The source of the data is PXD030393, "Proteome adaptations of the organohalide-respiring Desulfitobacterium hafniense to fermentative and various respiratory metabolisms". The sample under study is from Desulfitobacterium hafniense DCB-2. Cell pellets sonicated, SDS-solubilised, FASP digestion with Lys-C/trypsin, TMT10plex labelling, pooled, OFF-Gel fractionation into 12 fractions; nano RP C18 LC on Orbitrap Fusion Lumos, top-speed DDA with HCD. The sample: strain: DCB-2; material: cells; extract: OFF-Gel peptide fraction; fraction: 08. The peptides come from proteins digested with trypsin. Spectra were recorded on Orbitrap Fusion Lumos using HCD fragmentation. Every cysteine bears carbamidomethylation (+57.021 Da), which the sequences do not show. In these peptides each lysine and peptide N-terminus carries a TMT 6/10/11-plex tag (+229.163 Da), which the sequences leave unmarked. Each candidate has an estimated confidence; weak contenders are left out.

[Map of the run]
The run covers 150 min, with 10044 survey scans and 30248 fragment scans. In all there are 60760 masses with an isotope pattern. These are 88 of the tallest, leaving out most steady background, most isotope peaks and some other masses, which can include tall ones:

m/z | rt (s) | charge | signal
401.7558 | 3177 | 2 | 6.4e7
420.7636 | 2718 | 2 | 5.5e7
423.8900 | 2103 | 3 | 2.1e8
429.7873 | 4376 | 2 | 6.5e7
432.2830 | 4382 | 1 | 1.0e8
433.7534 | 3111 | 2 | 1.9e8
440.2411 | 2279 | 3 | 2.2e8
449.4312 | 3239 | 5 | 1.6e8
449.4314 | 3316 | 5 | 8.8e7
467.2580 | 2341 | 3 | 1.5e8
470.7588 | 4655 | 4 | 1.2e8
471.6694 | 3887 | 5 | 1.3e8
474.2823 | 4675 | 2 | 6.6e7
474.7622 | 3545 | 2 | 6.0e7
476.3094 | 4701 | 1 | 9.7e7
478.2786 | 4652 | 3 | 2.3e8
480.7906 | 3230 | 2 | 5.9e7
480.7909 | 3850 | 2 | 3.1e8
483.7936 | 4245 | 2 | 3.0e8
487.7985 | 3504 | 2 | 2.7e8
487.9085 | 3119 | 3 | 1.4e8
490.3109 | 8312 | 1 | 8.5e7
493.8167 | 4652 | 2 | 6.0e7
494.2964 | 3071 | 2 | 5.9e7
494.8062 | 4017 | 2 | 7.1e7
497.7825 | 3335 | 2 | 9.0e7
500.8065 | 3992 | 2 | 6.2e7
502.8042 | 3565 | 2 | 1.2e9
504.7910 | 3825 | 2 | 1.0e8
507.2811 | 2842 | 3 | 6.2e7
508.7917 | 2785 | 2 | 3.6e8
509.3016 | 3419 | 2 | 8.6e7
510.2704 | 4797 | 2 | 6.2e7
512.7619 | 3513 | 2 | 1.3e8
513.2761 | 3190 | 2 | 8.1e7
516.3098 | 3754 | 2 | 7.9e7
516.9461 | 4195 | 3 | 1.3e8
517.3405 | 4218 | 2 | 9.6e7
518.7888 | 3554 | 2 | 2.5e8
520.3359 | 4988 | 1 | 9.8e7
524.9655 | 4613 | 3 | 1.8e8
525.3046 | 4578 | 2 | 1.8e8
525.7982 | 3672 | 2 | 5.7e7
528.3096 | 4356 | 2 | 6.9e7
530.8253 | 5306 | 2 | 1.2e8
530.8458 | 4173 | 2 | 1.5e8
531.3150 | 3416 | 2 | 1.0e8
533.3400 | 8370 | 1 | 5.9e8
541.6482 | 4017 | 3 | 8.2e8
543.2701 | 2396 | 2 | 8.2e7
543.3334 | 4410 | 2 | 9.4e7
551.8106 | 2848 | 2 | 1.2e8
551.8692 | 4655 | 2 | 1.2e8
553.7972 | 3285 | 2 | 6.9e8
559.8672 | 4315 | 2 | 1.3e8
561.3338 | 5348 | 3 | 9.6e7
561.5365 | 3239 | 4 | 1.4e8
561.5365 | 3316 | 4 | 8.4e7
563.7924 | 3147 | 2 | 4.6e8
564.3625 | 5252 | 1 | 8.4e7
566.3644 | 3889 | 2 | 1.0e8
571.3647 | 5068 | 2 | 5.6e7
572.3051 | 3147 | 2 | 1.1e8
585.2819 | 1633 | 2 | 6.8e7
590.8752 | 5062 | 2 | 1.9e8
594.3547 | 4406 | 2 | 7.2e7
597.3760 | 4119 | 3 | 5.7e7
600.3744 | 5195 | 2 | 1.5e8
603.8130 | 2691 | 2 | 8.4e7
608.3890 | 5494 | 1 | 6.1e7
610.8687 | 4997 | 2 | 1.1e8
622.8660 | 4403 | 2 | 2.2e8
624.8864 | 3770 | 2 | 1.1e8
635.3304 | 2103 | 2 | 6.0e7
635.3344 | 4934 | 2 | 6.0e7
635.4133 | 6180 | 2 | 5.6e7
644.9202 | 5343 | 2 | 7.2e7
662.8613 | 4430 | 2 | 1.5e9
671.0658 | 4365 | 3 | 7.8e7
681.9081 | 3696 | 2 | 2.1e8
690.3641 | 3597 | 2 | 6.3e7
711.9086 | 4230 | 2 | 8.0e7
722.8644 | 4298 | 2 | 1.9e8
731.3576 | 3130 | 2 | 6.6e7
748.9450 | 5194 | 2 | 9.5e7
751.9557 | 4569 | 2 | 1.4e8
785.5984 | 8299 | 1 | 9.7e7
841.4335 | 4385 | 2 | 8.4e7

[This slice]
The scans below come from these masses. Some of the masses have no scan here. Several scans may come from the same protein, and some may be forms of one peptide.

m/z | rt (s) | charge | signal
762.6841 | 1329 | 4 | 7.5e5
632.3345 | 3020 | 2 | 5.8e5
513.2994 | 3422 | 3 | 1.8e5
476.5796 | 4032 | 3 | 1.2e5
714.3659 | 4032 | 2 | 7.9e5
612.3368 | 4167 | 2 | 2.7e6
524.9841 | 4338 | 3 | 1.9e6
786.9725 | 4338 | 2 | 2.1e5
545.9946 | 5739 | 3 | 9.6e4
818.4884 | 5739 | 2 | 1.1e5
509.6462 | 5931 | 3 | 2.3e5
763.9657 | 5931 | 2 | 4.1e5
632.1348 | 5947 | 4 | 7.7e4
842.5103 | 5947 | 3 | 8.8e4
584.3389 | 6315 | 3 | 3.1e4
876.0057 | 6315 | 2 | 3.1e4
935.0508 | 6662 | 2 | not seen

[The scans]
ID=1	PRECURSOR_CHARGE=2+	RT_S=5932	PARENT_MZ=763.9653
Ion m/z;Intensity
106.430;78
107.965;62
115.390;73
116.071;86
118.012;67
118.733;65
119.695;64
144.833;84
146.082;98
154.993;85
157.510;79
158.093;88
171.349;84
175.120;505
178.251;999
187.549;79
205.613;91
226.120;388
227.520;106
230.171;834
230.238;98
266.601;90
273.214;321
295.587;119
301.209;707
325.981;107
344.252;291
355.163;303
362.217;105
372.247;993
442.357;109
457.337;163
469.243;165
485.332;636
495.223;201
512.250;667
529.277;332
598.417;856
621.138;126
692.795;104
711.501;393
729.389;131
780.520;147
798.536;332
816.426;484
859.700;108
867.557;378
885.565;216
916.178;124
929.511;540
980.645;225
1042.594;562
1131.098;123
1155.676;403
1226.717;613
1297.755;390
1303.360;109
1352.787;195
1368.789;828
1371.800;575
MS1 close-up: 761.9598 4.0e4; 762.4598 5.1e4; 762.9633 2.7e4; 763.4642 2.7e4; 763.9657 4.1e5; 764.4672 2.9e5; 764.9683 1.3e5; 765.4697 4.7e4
First choice: AAILLSSLPQER, very high
Protein: Flagellar motor switch protein FliG (Dhaf_4149, B8FTR5)
Fragment annotation:
m/z 158.093: y1-NH3+
m/z 175.120: y1+
m/z 226.120: PQ internal
m/z 230.171: cleaved tag
m/z 273.214: a1+
m/z 301.209: b1+
m/z 344.252: a2+
m/z 355.163: PQE internal
m/z 372.247: b2+
m/z 457.337: a3+
m/z 485.332: b3+
m/z 512.250: y4-NH3+
m/z 529.277: y4+
m/z 598.417: b4+
m/z 711.501: b5+
m/z 729.389: y6+
m/z 780.520: b6-H2O+
m/z 798.536: b6+
m/z 816.426: y7+
m/z 867.557: b7-H2O+
m/z 885.565: b7+
m/z 929.511: y8+
m/z 980.645: b8-H2O+
m/z 1042.594: y9+
m/z 1155.676: y10+
m/z 1226.717: y11+

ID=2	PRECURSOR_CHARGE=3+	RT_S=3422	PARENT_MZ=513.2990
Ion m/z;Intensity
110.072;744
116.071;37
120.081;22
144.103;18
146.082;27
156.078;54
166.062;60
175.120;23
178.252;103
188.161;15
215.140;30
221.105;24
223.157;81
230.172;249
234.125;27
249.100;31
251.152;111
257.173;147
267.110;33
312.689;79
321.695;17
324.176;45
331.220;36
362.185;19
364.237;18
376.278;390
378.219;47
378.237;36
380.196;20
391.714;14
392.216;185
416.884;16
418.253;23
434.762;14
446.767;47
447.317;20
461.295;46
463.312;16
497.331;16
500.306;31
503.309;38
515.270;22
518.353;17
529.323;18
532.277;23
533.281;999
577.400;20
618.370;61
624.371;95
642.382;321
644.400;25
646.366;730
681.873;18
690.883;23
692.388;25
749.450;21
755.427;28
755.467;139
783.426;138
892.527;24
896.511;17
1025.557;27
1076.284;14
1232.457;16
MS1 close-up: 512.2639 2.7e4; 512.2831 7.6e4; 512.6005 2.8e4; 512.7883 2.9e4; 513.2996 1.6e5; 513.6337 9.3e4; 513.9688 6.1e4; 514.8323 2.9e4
First choice: TSDIHIEHK, very high
Protein: Homocitrate synthase (Dhaf_1522, B8FP49)
Fragment annotation:
m/z 110.072: Imm-H
m/z 223.157: IH-CO internal
m/z 230.172: cleaved tag
m/z 249.100: EH-H2O internal
m/z 251.152: IH internal
m/z 257.173: y2++
m/z 267.110: EH internal
m/z 312.689: y3-H2O++
m/z 321.695: y3++
m/z 331.220: b1+
m/z 362.185: HIE-H2O internal
m/z 364.237: IHI internal
m/z 376.278: y1+
m/z 378.237: y4++
m/z 380.196: HIE internal
m/z 392.216: b5++
m/z 418.253: b2+
m/z 446.767: y5++
m/z 503.309: y6++
m/z 515.270: b3-H2O+
m/z 533.281: b3+
m/z 618.370: a4+
m/z 624.371: y3-H2O+
m/z 642.382: y3+
m/z 646.366: b4+
m/z 755.427: a5+
m/z 755.467: y4+
m/z 783.426: b5+
m/z 892.527: y5+
m/z 896.511: b6+
m/z 1025.557: b7+

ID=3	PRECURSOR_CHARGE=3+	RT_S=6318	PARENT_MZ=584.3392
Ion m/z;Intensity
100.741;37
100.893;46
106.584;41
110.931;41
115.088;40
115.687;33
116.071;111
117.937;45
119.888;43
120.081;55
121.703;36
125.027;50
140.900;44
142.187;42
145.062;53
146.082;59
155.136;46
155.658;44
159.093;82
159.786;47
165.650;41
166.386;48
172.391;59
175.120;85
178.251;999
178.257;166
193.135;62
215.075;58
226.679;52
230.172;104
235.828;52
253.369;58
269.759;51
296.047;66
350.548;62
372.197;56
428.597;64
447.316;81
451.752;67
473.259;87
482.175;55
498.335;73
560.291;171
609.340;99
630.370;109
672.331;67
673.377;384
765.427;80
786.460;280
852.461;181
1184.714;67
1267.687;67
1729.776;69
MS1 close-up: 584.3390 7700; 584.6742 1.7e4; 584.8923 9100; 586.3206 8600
First choice: AGDSLLLSGVIYTGR, very high
Protein: Hydro-lyase, Fe-S type, tartrate/fumarate subfamily, beta subunit (Dhaf_4396, B8FVJ9)
Fragment annotation:
m/z 175.120: y1+
m/z 230.172: cleaved tag
m/z 473.259: b3+
m/z 560.291: b4+
m/z 609.340: y5+
m/z 673.377: b5+
m/z 765.427: y7+
m/z 786.460: b6+
m/z 852.461: y8+

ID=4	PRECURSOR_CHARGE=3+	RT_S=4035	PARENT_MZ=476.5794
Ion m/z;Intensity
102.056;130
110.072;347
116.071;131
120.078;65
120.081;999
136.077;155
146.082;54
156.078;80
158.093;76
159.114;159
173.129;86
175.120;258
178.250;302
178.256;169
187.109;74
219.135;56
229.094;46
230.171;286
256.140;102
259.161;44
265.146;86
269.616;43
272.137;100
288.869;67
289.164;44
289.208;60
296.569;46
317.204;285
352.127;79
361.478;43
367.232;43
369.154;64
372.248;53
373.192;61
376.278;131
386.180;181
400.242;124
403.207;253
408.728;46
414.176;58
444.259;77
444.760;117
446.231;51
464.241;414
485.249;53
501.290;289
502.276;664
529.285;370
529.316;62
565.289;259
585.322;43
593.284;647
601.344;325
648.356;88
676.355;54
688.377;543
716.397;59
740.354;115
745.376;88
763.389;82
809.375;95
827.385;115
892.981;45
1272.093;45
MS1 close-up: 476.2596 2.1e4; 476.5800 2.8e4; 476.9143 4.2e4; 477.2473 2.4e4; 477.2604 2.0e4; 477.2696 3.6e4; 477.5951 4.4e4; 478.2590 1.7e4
First choice: SM(+15.99)EFSVVNNR, very high
Protein: Uncharacterized protein (Dhaf_0276, B8G0S5)
Fragment annotation:
m/z 102.056: Imm-E
m/z 120.081: Imm-F
m/z 158.093: y1-NH3+
m/z 159.114: SV-CO internal
m/z 175.120: y1+
m/z 187.109: SV internal
m/z 229.094: NN internal
m/z 230.171: cleaved tag
m/z 272.137: y2-NH3+
m/z 289.164: y2+
m/z 289.208: a1+
m/z 317.204: b1+
m/z 386.180: y3-NH3+
m/z 400.242: b2-CH4SO+
m/z 403.207: y3+
m/z 446.231: b2-H2O+
m/z 464.241: b2+
m/z 485.249: y4-NH3+
m/z 502.276: y4+
m/z 529.285: b3-CH4SO+
m/z 565.289: a3+
m/z 593.284: b3+
m/z 601.344: y5+
m/z 676.355: b4-CH4SO+
m/z 688.377: y6+
m/z 740.354: b4+
m/z 763.389: b5-CH4SO+
m/z 809.375: b5-H2O+
m/z 827.385: b5+

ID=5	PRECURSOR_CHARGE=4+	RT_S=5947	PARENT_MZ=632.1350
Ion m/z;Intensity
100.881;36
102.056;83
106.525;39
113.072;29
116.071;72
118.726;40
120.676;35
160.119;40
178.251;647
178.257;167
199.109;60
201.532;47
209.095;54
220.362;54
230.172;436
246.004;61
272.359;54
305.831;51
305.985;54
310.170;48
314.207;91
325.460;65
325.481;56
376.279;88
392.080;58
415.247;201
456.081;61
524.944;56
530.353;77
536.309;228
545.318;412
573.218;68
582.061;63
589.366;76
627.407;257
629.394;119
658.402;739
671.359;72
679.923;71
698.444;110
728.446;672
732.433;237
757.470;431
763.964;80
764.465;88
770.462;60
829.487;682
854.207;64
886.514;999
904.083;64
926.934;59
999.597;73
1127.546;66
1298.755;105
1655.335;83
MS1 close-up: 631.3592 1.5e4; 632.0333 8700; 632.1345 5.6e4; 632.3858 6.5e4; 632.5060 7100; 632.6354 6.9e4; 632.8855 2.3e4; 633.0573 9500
First choice: SLDLVEIAPTAKPPVCK, very high
Protein: Translation initiation factor IF-3 (infC, B8FZK0)
Fragment annotation:
m/z 102.056: Imm-E
m/z 199.109: PT internal
m/z 230.172: cleaved tag
m/z 376.279: y1+
m/z 415.247: y5++
m/z 530.353: TAK internal
m/z 536.309: y2+
m/z 545.318: b3+
m/z 627.407: PTAK internal
m/z 629.394: y7++
m/z 658.402: b4+
m/z 679.923: y8++
m/z 728.446: y9++
m/z 732.433: y4+
m/z 757.470: b5+
m/z 763.964: y10++
m/z 764.465: y10++ isotope
m/z 829.487: y5+
m/z 886.514: b6+
m/z 999.597: b7+

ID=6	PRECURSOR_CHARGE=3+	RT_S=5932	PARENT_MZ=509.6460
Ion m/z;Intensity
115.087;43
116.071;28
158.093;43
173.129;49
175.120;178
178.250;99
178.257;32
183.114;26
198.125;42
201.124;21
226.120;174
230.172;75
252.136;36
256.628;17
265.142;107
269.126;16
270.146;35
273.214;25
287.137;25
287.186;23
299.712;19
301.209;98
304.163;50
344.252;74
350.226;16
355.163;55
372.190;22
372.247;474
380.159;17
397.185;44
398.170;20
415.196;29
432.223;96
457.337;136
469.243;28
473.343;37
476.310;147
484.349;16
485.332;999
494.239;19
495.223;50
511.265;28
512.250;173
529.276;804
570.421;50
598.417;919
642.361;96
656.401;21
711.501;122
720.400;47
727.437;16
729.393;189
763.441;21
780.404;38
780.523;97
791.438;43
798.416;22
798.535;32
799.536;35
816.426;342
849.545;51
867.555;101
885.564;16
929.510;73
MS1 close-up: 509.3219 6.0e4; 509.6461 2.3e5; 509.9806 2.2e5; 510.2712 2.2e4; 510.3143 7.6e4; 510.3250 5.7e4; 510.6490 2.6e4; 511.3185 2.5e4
The same neutral mass as scan 1, at another charge and at about the same time. The peaks in common include scan 1's b5+, b6+, b7+, y1+, y4+, y6+, y7+ and y8+.
First choice: AAILLSSLPQER, very high
Protein: Flagellar motor switch protein FliG (Dhaf_4149, B8FTR5)
Fragment annotation:
m/z 158.093: y1-NH3+
m/z 173.129: LS-CO internal
m/z 175.120: y1+
m/z 183.114: LS-H2O internal
m/z 198.125: PQ-CO internal
m/z 201.124: LS internal
m/z 226.120: PQ internal
m/z 230.172: cleaved tag
m/z 256.628: y4-NH3++
m/z 265.142: y4++
m/z 273.214: a1+
m/z 287.137: y2-NH3+
m/z 301.209: b1+
m/z 304.163: y2+
m/z 344.252: a2+
m/z 355.163: PQE internal
m/z 372.247: b2+
m/z 415.196: y3-NH3+
m/z 432.223: y3+
m/z 457.337: a3+
m/z 485.332: b3+
m/z 511.265: y4-H2O+
m/z 512.250: y4-NH3+
m/z 529.276: y4+
m/z 570.421: a4+
m/z 598.417: b4+
m/z 642.361: y5+
m/z 711.501: b5+
m/z 729.393: y6+
m/z 780.523: b6-H2O+
m/z 798.416: y7-H2O+
m/z 798.535: b6+
m/z 816.426: y7+
m/z 867.555: b7-H2O+
m/z 885.564: b7+
m/z 929.510: y8+

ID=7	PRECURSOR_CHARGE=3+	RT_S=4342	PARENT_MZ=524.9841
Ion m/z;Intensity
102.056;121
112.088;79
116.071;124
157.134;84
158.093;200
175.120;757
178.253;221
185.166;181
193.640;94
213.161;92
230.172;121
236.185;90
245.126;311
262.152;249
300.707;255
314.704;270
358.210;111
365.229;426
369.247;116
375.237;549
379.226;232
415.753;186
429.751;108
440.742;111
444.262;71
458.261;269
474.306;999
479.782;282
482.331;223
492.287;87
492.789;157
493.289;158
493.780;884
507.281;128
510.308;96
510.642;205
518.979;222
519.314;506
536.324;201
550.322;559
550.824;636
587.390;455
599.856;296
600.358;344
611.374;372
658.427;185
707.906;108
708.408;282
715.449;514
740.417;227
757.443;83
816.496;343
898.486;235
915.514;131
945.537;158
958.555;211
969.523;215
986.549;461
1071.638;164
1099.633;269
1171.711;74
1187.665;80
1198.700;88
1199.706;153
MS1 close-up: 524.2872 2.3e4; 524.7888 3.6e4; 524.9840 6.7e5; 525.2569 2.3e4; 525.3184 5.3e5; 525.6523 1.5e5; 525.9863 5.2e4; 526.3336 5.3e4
First choice: RLEETGAIVISR, very high
Protein: Flagellar motor switch protein FliG (Dhaf_4149, B8FTR5)
Fragment annotation:
m/z 102.056: Imm-E
m/z 112.088: Imm-R-NH3
m/z 158.093: y1-NH3+
m/z 175.120: y1+
m/z 185.166: IV-CO internal
m/z 193.640: b1++
m/z 213.161: IV internal
m/z 230.172: cleaved tag
m/z 245.126: y2-NH3+
m/z 262.152: y2+
m/z 314.704: b3++
m/z 358.210: y3-NH3+
m/z 375.237: y3+
m/z 379.226: b4++
m/z 429.751: b5++
m/z 458.261: b6++
m/z 474.306: y4+
m/z 482.331: b2-NH3+
m/z 493.780: b7++
m/z 518.979: precursor-H2O+++
m/z 550.322: b8++
m/z 550.824: b8++ isotope
m/z 587.390: y5+
m/z 599.856: b9++
m/z 600.358: b9++ isotope
m/z 611.374: b3-NH3+
m/z 658.427: y6+
m/z 715.449: y7+
m/z 740.417: b4-NH3+
m/z 757.443: b4+
m/z 816.496: y8+
m/z 898.486: b6-NH3+
m/z 915.514: b6+
m/z 945.537: y9+
m/z 958.555: a7+
m/z 969.523: b7-NH3+
m/z 986.549: b7+
m/z 1071.638: a8+
m/z 1099.633: b8+
m/z 1187.665: y11+
m/z 1198.700: b9+

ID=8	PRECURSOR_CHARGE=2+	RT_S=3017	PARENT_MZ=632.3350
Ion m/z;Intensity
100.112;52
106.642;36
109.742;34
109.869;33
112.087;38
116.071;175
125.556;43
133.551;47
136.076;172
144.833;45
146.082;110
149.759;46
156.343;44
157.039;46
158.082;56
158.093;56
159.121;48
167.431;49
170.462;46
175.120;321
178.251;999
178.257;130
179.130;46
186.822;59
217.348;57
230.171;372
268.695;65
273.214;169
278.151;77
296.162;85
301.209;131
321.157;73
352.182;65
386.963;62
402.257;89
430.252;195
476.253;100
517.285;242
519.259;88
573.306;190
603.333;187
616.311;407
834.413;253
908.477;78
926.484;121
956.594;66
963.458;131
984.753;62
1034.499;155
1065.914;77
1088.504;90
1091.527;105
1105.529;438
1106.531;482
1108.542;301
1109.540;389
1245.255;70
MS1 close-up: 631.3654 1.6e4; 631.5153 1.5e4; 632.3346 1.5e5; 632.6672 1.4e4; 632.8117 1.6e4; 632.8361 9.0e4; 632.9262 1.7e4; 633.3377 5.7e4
First choice: AESNPPTYR, very high
Protein: ACT domain-containing protein (Dhaf_3129, B8G091)
Fragment annotation:
m/z 112.087: Imm-R-NH3
m/z 136.076: Imm-Y
m/z 158.093: y1-NH3+
m/z 175.120: y1+
m/z 230.171: cleaved tag
m/z 273.214: a1+
m/z 278.151: PPT-H2O internal
m/z 296.162: PPT internal
m/z 301.209: b1+
m/z 321.157: y2-NH3+
m/z 402.257: a2+
m/z 430.252: b2+
m/z 517.285: b3+
m/z 519.259: y4-NH3+
m/z 616.311: y5-NH3+
m/z 834.413: y7+
m/z 908.477: b7-H2O+
m/z 926.484: b7+
m/z 963.458: y8+

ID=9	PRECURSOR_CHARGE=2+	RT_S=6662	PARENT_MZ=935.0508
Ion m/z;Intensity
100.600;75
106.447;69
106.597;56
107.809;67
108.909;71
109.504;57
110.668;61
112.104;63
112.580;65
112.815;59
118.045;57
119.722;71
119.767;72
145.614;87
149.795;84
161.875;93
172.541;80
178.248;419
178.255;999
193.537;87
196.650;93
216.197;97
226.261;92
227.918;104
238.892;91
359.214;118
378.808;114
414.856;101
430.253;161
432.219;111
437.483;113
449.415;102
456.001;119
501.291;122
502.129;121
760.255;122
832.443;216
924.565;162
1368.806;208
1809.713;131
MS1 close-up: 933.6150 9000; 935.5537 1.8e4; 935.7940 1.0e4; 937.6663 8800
First choice: EAAPYAIPVLGVNLGR, high
Protein: NAD kinase (nadK, B8FQ43)
Fragment annotation:
m/z 359.214: b1+
m/z 430.253: b2+
m/z 501.291: b3+
m/z 832.443: b6+
m/z 924.565: y9+
m/z 1368.806: y13+

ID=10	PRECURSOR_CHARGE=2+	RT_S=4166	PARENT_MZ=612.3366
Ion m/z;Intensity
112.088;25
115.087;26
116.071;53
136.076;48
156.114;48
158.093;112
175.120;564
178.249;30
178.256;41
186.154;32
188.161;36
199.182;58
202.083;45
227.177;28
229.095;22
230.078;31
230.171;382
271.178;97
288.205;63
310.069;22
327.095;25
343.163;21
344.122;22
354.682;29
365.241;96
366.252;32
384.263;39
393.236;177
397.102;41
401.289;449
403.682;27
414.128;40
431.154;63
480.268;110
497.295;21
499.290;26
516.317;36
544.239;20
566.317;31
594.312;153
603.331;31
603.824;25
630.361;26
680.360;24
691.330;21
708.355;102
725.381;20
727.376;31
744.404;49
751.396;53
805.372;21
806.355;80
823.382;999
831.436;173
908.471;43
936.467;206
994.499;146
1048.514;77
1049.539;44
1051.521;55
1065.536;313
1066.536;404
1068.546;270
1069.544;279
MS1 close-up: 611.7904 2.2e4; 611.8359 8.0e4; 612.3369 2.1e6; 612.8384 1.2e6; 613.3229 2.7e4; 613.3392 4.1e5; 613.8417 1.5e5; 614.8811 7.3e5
First choice: YSNNDLLR, very high
Protein: Transcriptional regulator, MerR family (Dhaf_4233, B8FUH0)
Fragment annotation:
m/z 112.088: Imm-R-NH3
m/z 136.076: Imm-Y
m/z 158.093: y1-NH3+
m/z 175.120: y1+
m/z 199.182: LL-CO internal
m/z 202.083: SN internal
m/z 227.177: LL internal
m/z 229.095: NN internal
m/z 230.078: ND internal
m/z 230.171: cleaved tag
m/z 271.178: y2-NH3+
m/z 288.205: y2+
m/z 343.163: NDL internal
m/z 344.122: NND internal
m/z 365.241: a1+
m/z 384.263: y3-NH3+
m/z 393.236: b1+
m/z 401.289: y3+
m/z 431.154: SNND internal
m/z 480.268: b2+
m/z 499.290: y4-NH3+
m/z 516.317: y4+
m/z 566.317: a3+
m/z 594.312: b3+
m/z 603.331: precursor-H2O++
m/z 603.824: precursor-NH3++
m/z 630.361: y5+
m/z 680.360: a4+
m/z 691.330: b4-NH3+
m/z 708.355: b4+
m/z 727.376: y6-NH3+
m/z 744.404: y6+
m/z 805.372: b5-H2O+
m/z 806.355: b5-NH3+
m/z 823.382: b5+
m/z 831.436: y7+
m/z 908.471: a6+
m/z 936.467: b6+

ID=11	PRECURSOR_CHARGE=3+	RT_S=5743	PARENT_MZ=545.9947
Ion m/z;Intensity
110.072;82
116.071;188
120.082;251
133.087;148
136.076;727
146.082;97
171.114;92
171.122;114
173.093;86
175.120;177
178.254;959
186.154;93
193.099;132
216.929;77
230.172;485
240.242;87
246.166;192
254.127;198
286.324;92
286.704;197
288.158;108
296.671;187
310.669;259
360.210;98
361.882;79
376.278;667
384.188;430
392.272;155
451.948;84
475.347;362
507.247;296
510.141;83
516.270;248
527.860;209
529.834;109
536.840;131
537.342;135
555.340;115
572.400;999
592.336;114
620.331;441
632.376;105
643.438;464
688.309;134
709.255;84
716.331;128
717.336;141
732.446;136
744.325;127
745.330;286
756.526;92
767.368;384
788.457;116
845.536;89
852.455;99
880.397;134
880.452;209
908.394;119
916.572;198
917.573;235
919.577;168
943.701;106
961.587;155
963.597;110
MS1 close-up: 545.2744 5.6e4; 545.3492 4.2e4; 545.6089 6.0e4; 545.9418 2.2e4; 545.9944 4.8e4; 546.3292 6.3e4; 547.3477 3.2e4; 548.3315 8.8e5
First choice: NM(+31.99)IM(+15.99)ILAPVK, high
Protein: Translation initiation factor IF-3 (infC, B8FZK0)
Fragment annotation:
m/z 230.172: cleaved tag
m/z 286.704: y3++
m/z 376.278: y1+
m/z 475.347: y2+
m/z 507.247: b2+
m/z 572.400: y3+
m/z 592.336: a3+
m/z 620.331: b3+
m/z 643.438: y4+
m/z 756.526: y5+
m/z 767.368: b4+
m/z 852.455: a5+
m/z 880.452: b5+

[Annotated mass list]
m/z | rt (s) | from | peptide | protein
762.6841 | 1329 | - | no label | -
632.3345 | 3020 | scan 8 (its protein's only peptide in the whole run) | AESNPPTYR | ACT domain-containing protein (B8G091) (rests on one peptide)
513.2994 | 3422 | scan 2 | TSDIHIEHK | Homocitrate synthase (B8FP49)
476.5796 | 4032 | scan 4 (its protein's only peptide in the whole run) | SM(+15.99)EFSVVNNR | Uncharacterized protein (B8G0S5) (rests on one peptide)
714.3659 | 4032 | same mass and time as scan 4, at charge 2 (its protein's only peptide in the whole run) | SM(+15.99)EFSVVNNR | Uncharacterized protein (B8G0S5) (rests on one peptide)
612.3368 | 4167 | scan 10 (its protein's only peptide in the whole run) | YSNNDLLR | Transcriptional regulator, MerR family (B8FUH0) (rests on one peptide)
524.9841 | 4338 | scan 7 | RLEETGAIVISR | Flagellar motor switch protein FliG (B8FTR5)
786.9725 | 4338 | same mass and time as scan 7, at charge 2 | RLEETGAIVISR | Flagellar motor switch protein FliG (B8FTR5)
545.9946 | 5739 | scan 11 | NM(+31.99)IM(+15.99)ILAPVK | infC
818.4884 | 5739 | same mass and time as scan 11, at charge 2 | NM(+31.99)IM(+15.99)ILAPVK | infC
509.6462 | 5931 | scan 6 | AAILLSSLPQER | Flagellar motor switch protein FliG (B8FTR5)
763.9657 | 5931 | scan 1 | AAILLSSLPQER | Flagellar motor switch protein FliG (B8FTR5)
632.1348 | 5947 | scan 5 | SLDLVEIAPTAKPPVCK | infC
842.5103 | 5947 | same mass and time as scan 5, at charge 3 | SLDLVEIAPTAKPPVCK | infC
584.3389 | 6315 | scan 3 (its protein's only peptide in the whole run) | AGDSLLLSGVIYTGR | Hydro-lyase, Fe-S type, tartrate/fumarate subfamily, beta subunit (B8FVJ9) (rests on one peptide)
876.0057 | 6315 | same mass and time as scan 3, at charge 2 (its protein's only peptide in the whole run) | AGDSLLLSGVIYTGR | Hydro-lyase, Fe-S type, tartrate/fumarate subfamily, beta subunit (B8FVJ9) (rests on one peptide)
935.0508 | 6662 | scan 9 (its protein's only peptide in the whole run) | EAAPYAIPVLGVNLGR | nadK (rests on one peptide)

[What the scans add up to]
- Scans 1, 6 and 7: 2 peptides of Flagellar motor switch protein FliG (Dhaf_4149, B8FTR5). These scans cover residues 142-153 and 315-326 of its 334 residues.
- Scans 5 and 11: 2 peptides of Translation initiation factor IF-3 (infC, B8FZK0). These scans cover residues 69-85 and 187-196 of its 198 residues.